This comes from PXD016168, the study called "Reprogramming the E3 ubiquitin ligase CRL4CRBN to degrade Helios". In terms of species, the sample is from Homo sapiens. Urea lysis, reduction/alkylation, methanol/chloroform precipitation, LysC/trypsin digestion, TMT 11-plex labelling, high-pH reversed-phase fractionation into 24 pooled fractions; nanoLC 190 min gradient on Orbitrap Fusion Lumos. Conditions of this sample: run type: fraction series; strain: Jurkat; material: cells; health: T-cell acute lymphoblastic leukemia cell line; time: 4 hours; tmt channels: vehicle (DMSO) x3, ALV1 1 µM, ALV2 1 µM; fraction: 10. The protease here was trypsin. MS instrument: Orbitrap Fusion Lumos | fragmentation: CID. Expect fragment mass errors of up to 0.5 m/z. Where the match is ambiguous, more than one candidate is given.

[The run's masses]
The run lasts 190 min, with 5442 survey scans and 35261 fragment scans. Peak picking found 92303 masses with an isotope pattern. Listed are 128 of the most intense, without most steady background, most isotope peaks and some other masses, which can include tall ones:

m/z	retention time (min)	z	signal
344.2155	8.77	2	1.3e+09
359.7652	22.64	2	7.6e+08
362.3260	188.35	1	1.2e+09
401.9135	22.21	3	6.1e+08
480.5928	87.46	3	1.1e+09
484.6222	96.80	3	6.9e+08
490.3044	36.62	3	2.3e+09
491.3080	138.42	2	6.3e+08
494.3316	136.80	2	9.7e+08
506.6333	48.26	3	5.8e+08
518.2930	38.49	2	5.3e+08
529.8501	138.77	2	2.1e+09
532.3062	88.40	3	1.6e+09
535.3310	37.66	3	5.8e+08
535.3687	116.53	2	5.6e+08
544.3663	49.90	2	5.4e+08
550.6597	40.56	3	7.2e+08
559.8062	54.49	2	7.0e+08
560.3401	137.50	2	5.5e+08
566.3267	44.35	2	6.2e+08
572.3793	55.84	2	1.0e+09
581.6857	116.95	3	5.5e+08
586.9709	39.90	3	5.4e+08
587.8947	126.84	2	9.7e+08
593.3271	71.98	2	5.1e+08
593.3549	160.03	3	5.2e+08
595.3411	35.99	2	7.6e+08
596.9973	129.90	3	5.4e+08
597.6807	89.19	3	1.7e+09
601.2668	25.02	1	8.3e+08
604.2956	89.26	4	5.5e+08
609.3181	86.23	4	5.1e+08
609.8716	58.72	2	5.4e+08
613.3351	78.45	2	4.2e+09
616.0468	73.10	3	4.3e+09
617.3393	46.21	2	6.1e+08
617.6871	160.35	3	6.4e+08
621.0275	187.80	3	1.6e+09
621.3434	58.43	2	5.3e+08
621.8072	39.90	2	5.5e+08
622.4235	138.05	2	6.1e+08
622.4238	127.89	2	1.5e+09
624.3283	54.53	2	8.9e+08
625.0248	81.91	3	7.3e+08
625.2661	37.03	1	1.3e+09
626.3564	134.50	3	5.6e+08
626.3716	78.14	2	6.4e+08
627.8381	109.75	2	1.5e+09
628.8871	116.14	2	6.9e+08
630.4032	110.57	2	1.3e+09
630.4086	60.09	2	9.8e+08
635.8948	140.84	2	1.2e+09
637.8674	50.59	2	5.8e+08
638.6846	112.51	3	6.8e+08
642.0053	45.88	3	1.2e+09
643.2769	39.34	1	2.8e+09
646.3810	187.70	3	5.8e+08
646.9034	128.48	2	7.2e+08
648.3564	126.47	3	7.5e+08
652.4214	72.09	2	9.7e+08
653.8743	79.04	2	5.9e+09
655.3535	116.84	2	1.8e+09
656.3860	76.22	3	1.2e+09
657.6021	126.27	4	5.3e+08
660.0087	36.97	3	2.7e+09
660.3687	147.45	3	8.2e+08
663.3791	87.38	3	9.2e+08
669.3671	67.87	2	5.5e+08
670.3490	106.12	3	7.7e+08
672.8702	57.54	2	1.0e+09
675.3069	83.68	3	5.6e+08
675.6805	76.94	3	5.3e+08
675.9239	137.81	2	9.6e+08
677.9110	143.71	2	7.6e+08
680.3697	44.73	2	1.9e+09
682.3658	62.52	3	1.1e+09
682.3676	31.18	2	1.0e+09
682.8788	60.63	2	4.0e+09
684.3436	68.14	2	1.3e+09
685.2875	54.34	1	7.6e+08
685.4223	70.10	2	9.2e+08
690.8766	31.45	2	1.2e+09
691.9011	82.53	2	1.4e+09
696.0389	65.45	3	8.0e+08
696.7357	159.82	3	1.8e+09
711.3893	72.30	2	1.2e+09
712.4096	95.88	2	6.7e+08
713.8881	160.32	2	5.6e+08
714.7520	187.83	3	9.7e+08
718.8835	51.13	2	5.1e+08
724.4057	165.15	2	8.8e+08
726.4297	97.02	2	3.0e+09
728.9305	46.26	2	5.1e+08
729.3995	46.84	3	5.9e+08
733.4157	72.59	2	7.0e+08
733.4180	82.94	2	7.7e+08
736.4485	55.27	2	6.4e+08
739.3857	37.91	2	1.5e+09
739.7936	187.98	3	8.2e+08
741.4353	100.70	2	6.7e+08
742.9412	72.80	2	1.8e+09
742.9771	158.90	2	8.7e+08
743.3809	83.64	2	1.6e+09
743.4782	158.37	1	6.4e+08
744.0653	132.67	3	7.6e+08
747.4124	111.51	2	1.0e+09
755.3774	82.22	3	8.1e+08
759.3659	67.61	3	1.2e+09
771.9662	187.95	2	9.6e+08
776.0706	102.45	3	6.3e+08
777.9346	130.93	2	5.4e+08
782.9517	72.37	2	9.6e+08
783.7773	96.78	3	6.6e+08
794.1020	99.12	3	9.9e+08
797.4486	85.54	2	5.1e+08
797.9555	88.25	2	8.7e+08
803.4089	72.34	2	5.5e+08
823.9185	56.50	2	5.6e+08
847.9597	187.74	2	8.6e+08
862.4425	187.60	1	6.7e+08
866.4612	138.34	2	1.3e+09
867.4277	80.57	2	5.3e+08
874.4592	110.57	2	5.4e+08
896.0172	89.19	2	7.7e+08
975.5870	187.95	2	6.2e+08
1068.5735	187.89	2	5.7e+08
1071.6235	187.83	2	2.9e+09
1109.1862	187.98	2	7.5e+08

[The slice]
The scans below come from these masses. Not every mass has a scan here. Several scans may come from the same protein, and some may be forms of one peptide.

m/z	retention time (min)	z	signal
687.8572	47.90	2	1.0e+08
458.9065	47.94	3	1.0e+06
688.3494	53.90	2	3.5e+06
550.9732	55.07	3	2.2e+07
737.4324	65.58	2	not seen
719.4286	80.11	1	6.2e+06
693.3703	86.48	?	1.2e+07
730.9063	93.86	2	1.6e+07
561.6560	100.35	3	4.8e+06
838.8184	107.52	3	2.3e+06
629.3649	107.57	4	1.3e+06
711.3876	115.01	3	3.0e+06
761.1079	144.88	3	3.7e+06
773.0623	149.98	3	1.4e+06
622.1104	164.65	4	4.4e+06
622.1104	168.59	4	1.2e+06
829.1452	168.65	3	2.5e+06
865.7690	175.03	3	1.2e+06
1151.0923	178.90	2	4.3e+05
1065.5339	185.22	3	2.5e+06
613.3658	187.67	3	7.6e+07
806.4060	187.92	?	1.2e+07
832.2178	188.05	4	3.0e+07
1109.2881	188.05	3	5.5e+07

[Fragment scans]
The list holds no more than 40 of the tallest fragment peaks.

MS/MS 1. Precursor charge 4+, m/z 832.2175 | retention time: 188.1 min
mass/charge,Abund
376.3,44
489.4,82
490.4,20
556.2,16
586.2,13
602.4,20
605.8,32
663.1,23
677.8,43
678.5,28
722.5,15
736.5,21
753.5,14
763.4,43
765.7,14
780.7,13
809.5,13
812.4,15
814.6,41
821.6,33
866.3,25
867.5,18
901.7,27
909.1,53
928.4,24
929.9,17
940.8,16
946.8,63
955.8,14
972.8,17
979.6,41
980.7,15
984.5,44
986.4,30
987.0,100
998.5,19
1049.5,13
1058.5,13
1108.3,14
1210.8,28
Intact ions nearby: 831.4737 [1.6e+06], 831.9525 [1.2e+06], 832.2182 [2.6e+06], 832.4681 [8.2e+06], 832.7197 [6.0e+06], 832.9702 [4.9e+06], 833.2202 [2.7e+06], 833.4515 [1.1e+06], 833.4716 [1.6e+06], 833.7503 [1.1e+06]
Possible sequences: {"(tmt)-DIPDGATVLVGGFGLC(cam)GIPENLIDALLK(tmt)": "fairly high"}
Source protein: Succinyl-CoA:3-ketoacid coenzyme A transferase 1, mitochondrial (OXCT1, P55809)
Annotated peaks: {"y1": 376.3, "y2": 489.4, "y2+i": 490.4, "y3": 602.4, "b12^2": 663.1, "y10^2": 677.8, "y12^2": 763.4, "b15^2": 821.6, "y6 or b16^2": 901.7, "y15^2": 928.4, "b17^2": 929.9, "b18^2": 986.4, "b8": 998.5, "y18^2": 1058.5, "y19^2": 1108.3, "b10": 1210.8}

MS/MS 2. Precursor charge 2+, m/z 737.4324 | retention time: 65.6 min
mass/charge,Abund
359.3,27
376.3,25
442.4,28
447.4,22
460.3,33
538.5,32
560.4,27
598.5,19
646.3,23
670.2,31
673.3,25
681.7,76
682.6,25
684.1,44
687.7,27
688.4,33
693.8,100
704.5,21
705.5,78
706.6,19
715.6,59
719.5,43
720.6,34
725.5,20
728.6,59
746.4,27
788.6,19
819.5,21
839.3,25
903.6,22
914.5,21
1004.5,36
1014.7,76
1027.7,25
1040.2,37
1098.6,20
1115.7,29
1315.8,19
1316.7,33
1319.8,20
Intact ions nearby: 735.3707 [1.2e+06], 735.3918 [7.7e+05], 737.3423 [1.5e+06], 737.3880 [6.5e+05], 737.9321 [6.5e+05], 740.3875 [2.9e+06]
Possible sequences: {"(tmt)-ETPEEVIAK(tmt)": "high"}
Source protein: AP-4 complex subunit epsilon-1 (AP4E1, Q9UPM8)
Annotated peaks: {"b1": 359.3, "y1": 376.3, "b2-H2O": 442.4, "y2": 447.4, "b2": 460.3, "y3": 560.4, "p-H2O^2": 728.6, "y5": 788.6, "b6": 914.5, "y7": 1014.7, "b7": 1027.7, "b8": 1098.6, "y8": 1115.7}

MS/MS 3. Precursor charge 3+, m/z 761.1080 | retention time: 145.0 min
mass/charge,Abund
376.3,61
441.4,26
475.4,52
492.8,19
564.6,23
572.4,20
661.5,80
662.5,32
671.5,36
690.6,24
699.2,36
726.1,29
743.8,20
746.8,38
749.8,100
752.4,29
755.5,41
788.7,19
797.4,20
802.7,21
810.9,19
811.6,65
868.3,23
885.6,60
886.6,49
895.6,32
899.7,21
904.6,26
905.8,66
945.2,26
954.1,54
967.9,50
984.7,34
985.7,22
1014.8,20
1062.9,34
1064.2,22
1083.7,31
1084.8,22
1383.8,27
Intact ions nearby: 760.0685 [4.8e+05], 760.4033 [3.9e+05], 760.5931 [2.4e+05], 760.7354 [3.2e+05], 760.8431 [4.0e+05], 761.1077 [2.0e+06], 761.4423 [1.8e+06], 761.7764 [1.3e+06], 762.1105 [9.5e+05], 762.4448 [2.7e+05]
Possible sequences: {"(tmt)-QTLVVDVVANGGHTWVK(tmt)": "high"}
Source protein: UPF0415 protein C7orf25 (C7orf25, Q9BPX7)
Annotated peaks: {"y1": 376.3, "y2": 475.4, "y8^2": 564.6, "b3": 572.4, "y3": 661.5, "y3+i": 662.5, "b4": 671.5, "y11^2": 699.2, "p-H2O^3": 755.5, "b14^2": 810.9, "b6": 885.6, "y5": 899.7, "b7": 984.7, "b7+i": 985.7, "b8": 1083.7, "b8+i": 1084.8}

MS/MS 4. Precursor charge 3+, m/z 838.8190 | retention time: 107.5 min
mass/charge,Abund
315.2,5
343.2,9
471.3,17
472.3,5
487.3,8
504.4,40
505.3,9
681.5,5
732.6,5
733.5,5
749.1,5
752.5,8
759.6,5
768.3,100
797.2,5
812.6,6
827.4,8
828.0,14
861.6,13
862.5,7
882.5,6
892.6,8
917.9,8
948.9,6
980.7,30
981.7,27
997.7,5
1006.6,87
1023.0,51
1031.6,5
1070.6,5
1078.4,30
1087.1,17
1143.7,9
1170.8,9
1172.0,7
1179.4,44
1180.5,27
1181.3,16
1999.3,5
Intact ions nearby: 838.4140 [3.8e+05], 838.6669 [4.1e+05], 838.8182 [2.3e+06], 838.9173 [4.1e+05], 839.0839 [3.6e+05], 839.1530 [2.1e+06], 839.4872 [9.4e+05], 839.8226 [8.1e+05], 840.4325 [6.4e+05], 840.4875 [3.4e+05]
Possible sequences: {"(tmt)-IQPLAIDGGSK(tmt)DEIDQK(tmt)": "high"}
Source protein: DNA repair and recombination protein RAD54-like (RAD54L, Q92698)
Annotated peaks: {"a1": 315.2, "b1": 343.2, "b2": 471.3, "b2+i": 472.3, "y2-NH3": 487.3, "y2": 504.4, "y2+i": 505.3, "b4": 681.5, "y4": 732.6, "b5": 752.5, "y10^2": 768.3, "b12^2": 827.4, "y5": 861.6, "y5+i": 862.5, "y13^2": 917.9, "b14^2": 948.9, "b7": 980.7, "b15^2": 1006.6, "y15^2": 1023.0, "b16^2": 1070.6, "y16-NH3^2": 1078.4, "y16^2": 1087.1}

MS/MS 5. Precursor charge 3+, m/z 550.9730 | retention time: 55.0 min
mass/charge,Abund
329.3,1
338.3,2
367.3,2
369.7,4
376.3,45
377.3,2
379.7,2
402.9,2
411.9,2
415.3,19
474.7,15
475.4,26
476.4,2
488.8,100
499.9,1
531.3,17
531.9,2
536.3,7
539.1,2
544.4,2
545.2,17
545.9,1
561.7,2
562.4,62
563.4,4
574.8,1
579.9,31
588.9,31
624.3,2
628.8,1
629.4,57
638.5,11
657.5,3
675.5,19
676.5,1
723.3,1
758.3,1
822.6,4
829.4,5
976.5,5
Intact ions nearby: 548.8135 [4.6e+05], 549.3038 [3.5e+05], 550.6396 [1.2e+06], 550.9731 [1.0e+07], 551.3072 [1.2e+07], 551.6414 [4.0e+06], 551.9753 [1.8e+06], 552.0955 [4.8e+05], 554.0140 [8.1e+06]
Possible sequences: {"(tmt)-HSSGC(cam)AFLSVK(tmt)": "high"}
Source protein: Baculoviral IAP repeat-containing protein 5 (BIRC5, O15392)
Annotated peaks: {"y4^2": 338.3, "b1": 367.3, "y1": 376.3, "y1+i": 377.3, "b5^2": 379.7, "y5^2": 411.9, "b6^2": 415.3, "y2": 475.4, "y2+i": 476.4, "b7^2": 488.8, "b8-H2O^2": 536.3, "y3": 562.4, "y3+i": 563.4, "b9-H2O^2": 579.9, "b9^2": 588.9, "b10-H2O^2": 629.4, "b10^2": 638.5, "y4-H2O": 657.5, "y4": 675.5, "y4+i": 676.5, "y5": 822.6, "b6": 829.4, "b7": 976.5}

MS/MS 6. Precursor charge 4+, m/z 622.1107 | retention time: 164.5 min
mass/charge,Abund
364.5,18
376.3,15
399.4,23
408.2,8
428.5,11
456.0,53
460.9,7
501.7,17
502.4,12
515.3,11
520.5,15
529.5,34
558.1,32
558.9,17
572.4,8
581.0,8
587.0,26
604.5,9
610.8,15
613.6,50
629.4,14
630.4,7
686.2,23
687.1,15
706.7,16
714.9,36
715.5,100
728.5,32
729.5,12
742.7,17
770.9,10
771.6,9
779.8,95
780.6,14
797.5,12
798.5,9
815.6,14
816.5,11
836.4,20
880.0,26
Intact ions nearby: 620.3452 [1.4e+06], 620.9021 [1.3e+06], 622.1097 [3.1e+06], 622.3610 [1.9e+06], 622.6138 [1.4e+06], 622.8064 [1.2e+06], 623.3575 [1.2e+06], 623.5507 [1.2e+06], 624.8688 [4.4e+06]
Possible sequences: {"(tmt)-AISAGVSLEGQQLFQTIHK(tmt)": "high"}
Source protein: Protein LSM12 (LSM12, Q3MHD2)
Annotated peaks: {"y1": 376.3, "b7^2": 408.2, "y5^2": 428.5, "b9^2": 529.5, "b10^2": 558.1, "b4": 572.4, "y13^3": 587.0, "b5": 629.4, "b5+i": 630.4, "b12^2 or y9^2": 686.2, "y10^2": 714.9, "b6": 728.5, "b6+i": 729.5, "b13^2": 742.7, "y11^2": 779.8, "b7-H2O": 797.5, "b7": 815.6, "y12^2": 836.4}

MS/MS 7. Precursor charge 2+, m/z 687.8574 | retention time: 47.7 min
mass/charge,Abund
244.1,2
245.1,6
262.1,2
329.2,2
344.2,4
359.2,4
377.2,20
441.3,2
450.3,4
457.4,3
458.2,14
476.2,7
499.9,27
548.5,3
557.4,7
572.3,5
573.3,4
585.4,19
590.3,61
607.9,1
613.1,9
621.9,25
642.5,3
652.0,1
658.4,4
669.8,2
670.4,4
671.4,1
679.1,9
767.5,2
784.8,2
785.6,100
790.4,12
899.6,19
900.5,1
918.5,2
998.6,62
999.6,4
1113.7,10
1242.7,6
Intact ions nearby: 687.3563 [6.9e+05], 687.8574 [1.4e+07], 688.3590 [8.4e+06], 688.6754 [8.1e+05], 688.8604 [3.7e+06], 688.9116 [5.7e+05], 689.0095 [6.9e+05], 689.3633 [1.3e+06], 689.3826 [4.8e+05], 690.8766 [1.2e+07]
Possible sequences: {"(tmt)-NLQTVNVDEN": "high"}
Source protein: Large ribosomal subunit protein eL31 (RPL31, P62899)
Annotated peaks: {"y2-H2O": 244.1, "y2-NH3": 245.1, "y2": 262.1, "b1": 344.2, "y3-H2O": 359.2, "y3": 377.2, "b2": 457.4, "y4-H2O": 458.2, "y4": 476.2, "a3": 557.4, "y5-H2O": 572.3, "b3": 585.4, "y5": 590.3, "a4": 658.4, "p-H2O^2": 679.1, "b5-H2O": 767.5, "b5": 785.6, "y7": 790.4, "b6": 899.6, "y8": 918.5, "b7": 998.6, "b7+i": 999.6, "b8": 1113.7, "b9": 1242.7}

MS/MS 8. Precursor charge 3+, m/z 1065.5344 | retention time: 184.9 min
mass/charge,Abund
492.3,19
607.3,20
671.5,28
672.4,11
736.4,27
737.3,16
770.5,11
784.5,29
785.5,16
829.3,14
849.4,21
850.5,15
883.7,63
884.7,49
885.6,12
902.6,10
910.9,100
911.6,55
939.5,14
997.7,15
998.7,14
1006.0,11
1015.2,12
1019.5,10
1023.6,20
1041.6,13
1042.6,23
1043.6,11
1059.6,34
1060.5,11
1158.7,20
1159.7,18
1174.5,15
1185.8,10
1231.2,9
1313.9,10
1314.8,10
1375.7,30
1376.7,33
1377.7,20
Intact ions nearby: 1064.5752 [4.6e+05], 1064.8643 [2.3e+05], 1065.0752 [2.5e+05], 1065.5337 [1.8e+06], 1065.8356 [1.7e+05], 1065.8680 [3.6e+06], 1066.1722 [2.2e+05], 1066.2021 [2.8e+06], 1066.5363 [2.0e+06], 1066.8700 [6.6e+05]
Possible sequences: {"(tmt)-SQLLLVNSTQDNNYGC(cam)VPLLEDSETR": "high"}
Source protein: TRAF family member-associated NF-kappa-B activator (TANK, Q92844)
Annotated peaks: {"y4": 492.3, "y5": 607.3, "b4": 671.5, "b4+i": 672.4, "y6": 736.4, "y6+i": 737.3, "b5": 784.5, "b5+i": 785.5, "b13^2": 829.3, "y7": 849.4, "b6": 883.7, "b14^2": 910.9, "b7": 997.7, "y9-H2O": 1041.6, "y9-NH3": 1042.6, "y9-NH3+i": 1043.6, "y9": 1059.6, "y9+i": 1060.5, "y10": 1158.7, "y10+i": 1159.7, "b9": 1185.8, "b10": 1313.9, "b10+i": 1314.8, "y12": 1375.7}

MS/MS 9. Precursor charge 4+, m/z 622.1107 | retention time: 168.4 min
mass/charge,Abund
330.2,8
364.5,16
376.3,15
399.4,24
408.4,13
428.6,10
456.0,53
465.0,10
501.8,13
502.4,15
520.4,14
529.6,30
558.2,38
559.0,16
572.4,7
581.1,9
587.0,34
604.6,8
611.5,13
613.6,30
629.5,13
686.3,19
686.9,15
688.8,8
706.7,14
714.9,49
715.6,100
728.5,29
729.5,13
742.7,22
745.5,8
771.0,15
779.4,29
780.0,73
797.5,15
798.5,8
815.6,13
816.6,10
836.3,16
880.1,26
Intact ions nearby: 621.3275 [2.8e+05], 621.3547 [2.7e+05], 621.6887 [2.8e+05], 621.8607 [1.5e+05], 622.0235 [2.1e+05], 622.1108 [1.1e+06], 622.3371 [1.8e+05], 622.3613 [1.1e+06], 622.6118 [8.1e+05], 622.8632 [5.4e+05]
Same precursor as scan 6, but 4 min later. The peaks in common include scan 6's b9^2, b10^2, b13^2, y1, y10^2, y11^2, y12^2 and y13^3.
Possible sequences: {"(tmt)-AISAGVSLEGQQLFQTIHK(tmt)": "high"}
Source protein: Protein LSM12 (LSM12, Q3MHD2)
Annotated peaks: {"y1": 376.3, "y6^2": 501.8, "b9-H2O^2 or y11^3": 520.4, "b9^2": 529.6, "b10^2": 558.2, "b4": 572.4, "y13^3": 587.0, "b5": 629.5, "y9^2 or b12^2": 686.3, "y10^2": 714.9, "b6": 728.5, "b6+i": 729.5, "b13^2": 742.7, "y11^2": 779.4, "b7-H2O": 797.5, "b7-H2O+i": 798.5, "b7": 815.6, "y12^2": 836.3}

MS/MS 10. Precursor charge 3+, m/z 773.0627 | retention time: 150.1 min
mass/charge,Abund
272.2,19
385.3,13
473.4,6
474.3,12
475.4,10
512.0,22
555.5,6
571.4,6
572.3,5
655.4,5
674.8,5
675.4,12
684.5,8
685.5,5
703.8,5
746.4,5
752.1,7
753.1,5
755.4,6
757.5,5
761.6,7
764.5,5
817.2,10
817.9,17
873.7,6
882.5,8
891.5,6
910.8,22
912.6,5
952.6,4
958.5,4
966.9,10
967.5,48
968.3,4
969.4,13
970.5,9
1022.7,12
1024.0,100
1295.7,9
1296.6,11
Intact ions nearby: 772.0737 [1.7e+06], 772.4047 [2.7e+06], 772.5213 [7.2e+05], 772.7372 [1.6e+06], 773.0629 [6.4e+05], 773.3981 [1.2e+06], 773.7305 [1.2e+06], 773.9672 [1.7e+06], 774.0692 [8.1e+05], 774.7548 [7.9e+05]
Possible sequences: {"(tmt)-TFTM(ox)EGGPGGDPQLEGLIPR": "fairly high"}
Source protein: Kinesin-like protein KIFC1 (KIFC1, Q9BW19)
Annotated peaks: {"y2": 272.2, "y3": 385.3, "y9^2": 512.0, "y5": 555.5, "y6": 684.5, "b13-H2O^2": 752.1, "b16^2": 910.8, "b6": 912.6, "b17^2": 966.9, "b7": 969.4, "b7+i": 970.5, "y9": 1022.7, "b11": 1295.7}

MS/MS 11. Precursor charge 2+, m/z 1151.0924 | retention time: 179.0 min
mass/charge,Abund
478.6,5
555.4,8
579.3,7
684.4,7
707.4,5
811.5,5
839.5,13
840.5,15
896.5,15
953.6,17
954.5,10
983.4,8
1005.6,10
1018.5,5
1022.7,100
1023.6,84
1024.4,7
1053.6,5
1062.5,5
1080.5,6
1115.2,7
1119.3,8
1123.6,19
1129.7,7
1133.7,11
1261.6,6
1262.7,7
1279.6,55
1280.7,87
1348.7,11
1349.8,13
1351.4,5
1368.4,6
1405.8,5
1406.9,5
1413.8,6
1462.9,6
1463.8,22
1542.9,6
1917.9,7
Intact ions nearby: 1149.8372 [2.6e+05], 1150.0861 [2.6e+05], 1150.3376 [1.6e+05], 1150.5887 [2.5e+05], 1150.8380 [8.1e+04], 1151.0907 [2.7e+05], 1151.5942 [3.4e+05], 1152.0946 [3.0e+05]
Compared with scan 10, the neutral mass is about 16.00 Da lighter. Shared peaks include that scan's y5, y6 and y9. Moved by the same mass: scan 10's b6 to 896.5, b7 to 953.6, b11 to 1279.6.
Possible sequences: {"(tmt)-TFTMEGGPGGDPQLEGLIPR": "fairly high"}
Source protein: Kinesin-like protein KIFC1 (KIFC1, Q9BW19)
Annotated peaks: {"y5": 555.4, "b3": 579.3, "y6": 684.4, "a5": 811.5, "b5": 839.5, "b6": 896.5, "b7": 953.6, "b7+i": 954.5, "y9-NH3": 1005.6, "y9": 1022.7, "b11-H2O": 1261.6, "b11-NH3": 1262.7, "b11": 1279.6, "y13": 1348.7, "y14": 1405.8, "y14+i": 1406.9, "y15": 1462.9}

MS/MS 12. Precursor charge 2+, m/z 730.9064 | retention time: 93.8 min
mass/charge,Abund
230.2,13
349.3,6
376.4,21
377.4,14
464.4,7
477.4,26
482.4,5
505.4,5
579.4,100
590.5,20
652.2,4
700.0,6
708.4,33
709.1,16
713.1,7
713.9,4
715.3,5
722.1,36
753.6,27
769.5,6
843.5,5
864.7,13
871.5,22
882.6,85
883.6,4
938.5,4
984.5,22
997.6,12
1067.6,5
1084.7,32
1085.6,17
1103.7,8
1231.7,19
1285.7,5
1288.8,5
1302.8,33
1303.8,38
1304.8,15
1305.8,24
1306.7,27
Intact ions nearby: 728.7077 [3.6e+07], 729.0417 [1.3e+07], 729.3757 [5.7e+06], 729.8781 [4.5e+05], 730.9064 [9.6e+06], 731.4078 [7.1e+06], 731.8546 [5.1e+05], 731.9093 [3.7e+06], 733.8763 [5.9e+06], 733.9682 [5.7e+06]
Possible sequences: {"(tmt)-FSDEYLTK(tmt)": "high"}
Source protein: Methyl-CpG-binding domain protein 4 (MBD4, O95243)
Annotated peaks: {"a1": 349.3, "y1": 376.4, "b1": 377.4, "b2": 464.4, "y2": 477.4, "b3": 579.4, "y3": 590.5, "b4": 708.4, "p-H2O^2": 722.1, "y4": 753.6, "a5": 843.5, "y5-H2O": 864.7, "b5": 871.5, "y5": 882.6, "y5+i": 883.6, "b6": 984.5, "y6": 997.6, "y7": 1084.7, "b7": 1085.6}

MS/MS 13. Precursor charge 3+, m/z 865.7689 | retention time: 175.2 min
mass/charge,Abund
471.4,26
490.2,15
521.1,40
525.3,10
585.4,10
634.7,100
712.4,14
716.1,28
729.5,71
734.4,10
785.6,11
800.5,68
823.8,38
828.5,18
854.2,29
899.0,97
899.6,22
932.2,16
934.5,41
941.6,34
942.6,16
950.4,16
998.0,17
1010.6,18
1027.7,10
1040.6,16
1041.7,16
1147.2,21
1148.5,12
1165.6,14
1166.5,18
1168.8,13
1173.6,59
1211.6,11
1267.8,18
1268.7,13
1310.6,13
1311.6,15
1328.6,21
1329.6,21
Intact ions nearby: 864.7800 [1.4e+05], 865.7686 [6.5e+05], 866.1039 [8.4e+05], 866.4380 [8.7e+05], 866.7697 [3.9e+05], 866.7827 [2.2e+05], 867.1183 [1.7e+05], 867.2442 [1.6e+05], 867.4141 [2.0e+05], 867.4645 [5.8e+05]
Possible sequences: {"(tmt)-LNNVTGIVQVYNTDTDEWER": "fairly high"}
Source protein: Kelch-like protein 26 (KLHL26, Q53HC5)
Annotated peaks: {"b7^2": 471.4, "y3": 490.2, "b10^2": 634.7, "b11^2": 716.1, "y5": 734.4, "a6": 800.5, "b13^2": 823.8, "b6": 828.5, "b7": 941.6, "b7+i": 942.6, "y7": 950.4, "b8": 1040.6, "y9": 1165.6, "b9": 1168.8, "b10": 1267.8, "b10+i": 1268.7, "y10-H2O": 1310.6, "y10-NH3": 1311.6, "y10": 1328.6, "y10+i": 1329.6}

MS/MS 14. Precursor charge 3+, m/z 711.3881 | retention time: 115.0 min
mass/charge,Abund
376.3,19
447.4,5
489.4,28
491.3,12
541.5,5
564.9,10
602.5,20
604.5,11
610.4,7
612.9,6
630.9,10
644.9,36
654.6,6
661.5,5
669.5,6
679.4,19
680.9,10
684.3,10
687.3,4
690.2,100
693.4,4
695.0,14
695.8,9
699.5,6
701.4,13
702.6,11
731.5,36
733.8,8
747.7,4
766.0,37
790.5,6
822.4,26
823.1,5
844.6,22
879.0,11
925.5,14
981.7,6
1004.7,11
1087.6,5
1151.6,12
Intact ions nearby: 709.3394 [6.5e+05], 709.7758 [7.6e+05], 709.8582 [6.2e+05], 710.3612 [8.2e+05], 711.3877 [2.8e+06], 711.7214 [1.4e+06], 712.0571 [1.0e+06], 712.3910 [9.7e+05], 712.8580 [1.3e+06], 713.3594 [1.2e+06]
Possible sequences: {"(tmt)-DFM(ox)ATNPEHLEILK(tmt)": "high"}
Source protein: ER degradation-enhancing alpha-mannosidase-like protein 3 (EDEM3, Q9BZQ6)
Annotated peaks: {"y1": 376.3, "y2": 489.4, "y6^2": 491.3, "y3": 602.5, "y8^2": 604.5, "b9^2": 644.9, "y9^2": 661.5, "b10^2": 701.4, "y4": 731.5, "y11^2": 747.7, "b11^2": 766.0, "b12^2": 822.4, "y5": 844.6, "b13^2": 879.0, "b6": 925.5, "y6": 981.7, "b8": 1151.6}

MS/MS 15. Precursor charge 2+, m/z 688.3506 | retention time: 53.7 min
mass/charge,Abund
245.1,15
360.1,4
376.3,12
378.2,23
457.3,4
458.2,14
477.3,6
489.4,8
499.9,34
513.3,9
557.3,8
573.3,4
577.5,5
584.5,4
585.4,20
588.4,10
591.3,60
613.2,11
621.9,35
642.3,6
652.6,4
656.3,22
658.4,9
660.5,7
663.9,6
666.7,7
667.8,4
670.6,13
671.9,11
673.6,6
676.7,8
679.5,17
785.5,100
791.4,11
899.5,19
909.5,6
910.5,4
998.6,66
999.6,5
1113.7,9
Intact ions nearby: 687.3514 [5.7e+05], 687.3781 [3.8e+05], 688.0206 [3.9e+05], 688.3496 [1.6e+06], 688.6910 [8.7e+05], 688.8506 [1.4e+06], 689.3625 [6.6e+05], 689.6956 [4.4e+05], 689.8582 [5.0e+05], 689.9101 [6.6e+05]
Against scan 7, the neutral mass is about 0.99 Da heavier. The peaks in common include scan 7's b2, b3, b5, b6, b7 and b8.
Possible sequences: {"(tmt)-NLQTVNVDEN(deam)": "high"}
Source protein: Large ribosomal subunit protein eL31 (RPL31, P62899)
Annotated peaks: {"y2-H2O": 245.1, "y3-H2O": 360.1, "y3": 378.2, "b2": 457.3, "y4": 477.3, "a3": 557.3, "y5-H2O": 573.3, "b3": 585.4, "y5": 591.3, "a4": 658.4, "p-H2O^2": 679.5, "b5": 785.5, "y7": 791.4, "b6": 899.5, "b7": 998.6, "b7+i": 999.6, "b8": 1113.7}

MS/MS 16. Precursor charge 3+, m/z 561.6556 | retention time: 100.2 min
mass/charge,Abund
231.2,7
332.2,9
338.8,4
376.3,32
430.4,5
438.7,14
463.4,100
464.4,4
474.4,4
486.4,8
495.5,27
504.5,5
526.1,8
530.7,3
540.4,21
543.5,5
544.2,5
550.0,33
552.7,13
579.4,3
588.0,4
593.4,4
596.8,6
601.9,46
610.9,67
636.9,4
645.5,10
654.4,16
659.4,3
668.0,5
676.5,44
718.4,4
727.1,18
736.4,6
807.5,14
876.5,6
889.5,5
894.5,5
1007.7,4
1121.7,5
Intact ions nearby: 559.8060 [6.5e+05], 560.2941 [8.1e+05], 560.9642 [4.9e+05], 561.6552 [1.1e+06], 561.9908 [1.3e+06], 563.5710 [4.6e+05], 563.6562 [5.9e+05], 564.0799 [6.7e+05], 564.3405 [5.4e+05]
Possible sequences: {"TETPPPLASLNVSK(tmt)": "high"}
Source protein: Protein LSM12 (LSM12, Q3MHD2)
Annotated peaks: {"b2": 231.2, "b3": 332.2, "y4^2": 338.8, "y1": 376.3, "b9-H2O^2 or y6^2": 438.7, "y2": 463.4, "y2+i": 464.4, "y7^2": 474.4, "b10-H2O^2": 495.5, "b10^2": 504.5, "b11-H2O^2": 552.7, "y9^2": 579.4, "b12-H2O^2": 601.9, "b12^2": 610.9, "b13-H2O^2": 645.5, "b13^2": 654.4, "y4-NH3": 659.4, "y4 or y11^2": 676.5, "y12^2": 727.1, "b7": 736.4, "b8": 807.5, "b9": 894.5, "b10": 1007.7, "b11": 1121.7}

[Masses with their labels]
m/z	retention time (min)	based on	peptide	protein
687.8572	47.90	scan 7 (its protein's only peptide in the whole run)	(tmt)-NLQTVNVDEN	RPL31 (rests on one peptide)
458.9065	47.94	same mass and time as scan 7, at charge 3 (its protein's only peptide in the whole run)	(tmt)-NLQTVNVDEN	RPL31 (rests on one peptide)
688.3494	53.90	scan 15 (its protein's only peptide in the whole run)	(tmt)-NLQTVNVDEN(deam)	RPL31 (rests on one peptide)
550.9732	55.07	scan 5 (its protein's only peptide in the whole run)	(tmt)-HSSGC(cam)AFLSVK(tmt)	BIRC5 (rests on one peptide)
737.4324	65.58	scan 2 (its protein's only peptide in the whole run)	(tmt)-ETPEEVIAK(tmt)	AP4E1 (rests on one peptide)
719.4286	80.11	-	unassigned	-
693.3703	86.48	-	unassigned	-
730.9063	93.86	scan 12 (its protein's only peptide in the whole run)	(tmt)-FSDEYLTK(tmt)	MBD4 (rests on one peptide)
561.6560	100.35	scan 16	TETPPPLASLNVSK(tmt)	LSM12
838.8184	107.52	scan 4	(tmt)-IQPLAIDGGSK(tmt)DEIDQK(tmt)	RAD54L
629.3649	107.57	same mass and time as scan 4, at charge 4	(tmt)-IQPLAIDGGSK(tmt)DEIDQK(tmt)	RAD54L
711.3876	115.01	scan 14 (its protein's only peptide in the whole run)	(tmt)-DFM(ox)ATNPEHLEILK(tmt)	EDEM3 (rests on one peptide)
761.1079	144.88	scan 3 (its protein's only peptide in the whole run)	(tmt)-QTLVVDVVANGGHTWVK(tmt)	C7orf25 (rests on one peptide)
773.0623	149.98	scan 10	(tmt)-TFTM(ox)EGGPGGDPQLEGLIPR	KIFC1
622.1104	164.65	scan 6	(tmt)-AISAGVSLEGQQLFQTIHK(tmt)	LSM12
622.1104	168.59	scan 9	(tmt)-AISAGVSLEGQQLFQTIHK(tmt)	LSM12
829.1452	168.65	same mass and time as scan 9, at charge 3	(tmt)-AISAGVSLEGQQLFQTIHK(tmt)	LSM12
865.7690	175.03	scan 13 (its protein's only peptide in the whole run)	(tmt)-LNNVTGIVQVYNTDTDEWER	KLHL26 (rests on one peptide)
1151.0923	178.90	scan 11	(tmt)-TFTMEGGPGGDPQLEGLIPR	KIFC1
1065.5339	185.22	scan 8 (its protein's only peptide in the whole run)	(tmt)-SQLLLVNSTQDNNYGC(cam)VPLLEDSETR	TANK (rests on one peptide)
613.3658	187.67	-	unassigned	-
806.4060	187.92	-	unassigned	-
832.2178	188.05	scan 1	(tmt)-DIPDGATVLVGGFGLC(cam)GIPENLIDALLK(tmt)	OXCT1
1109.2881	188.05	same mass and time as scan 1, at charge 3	(tmt)-DIPDGATVLVGGFGLC(cam)GIPENLIDALLK(tmt)	OXCT1

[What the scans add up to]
- Scans 6, 9 and 16: 2 peptides of Protein LSM12 (LSM12, Q3MHD2). These scans cover residues 73-86 and 104-122 of its 195 residues.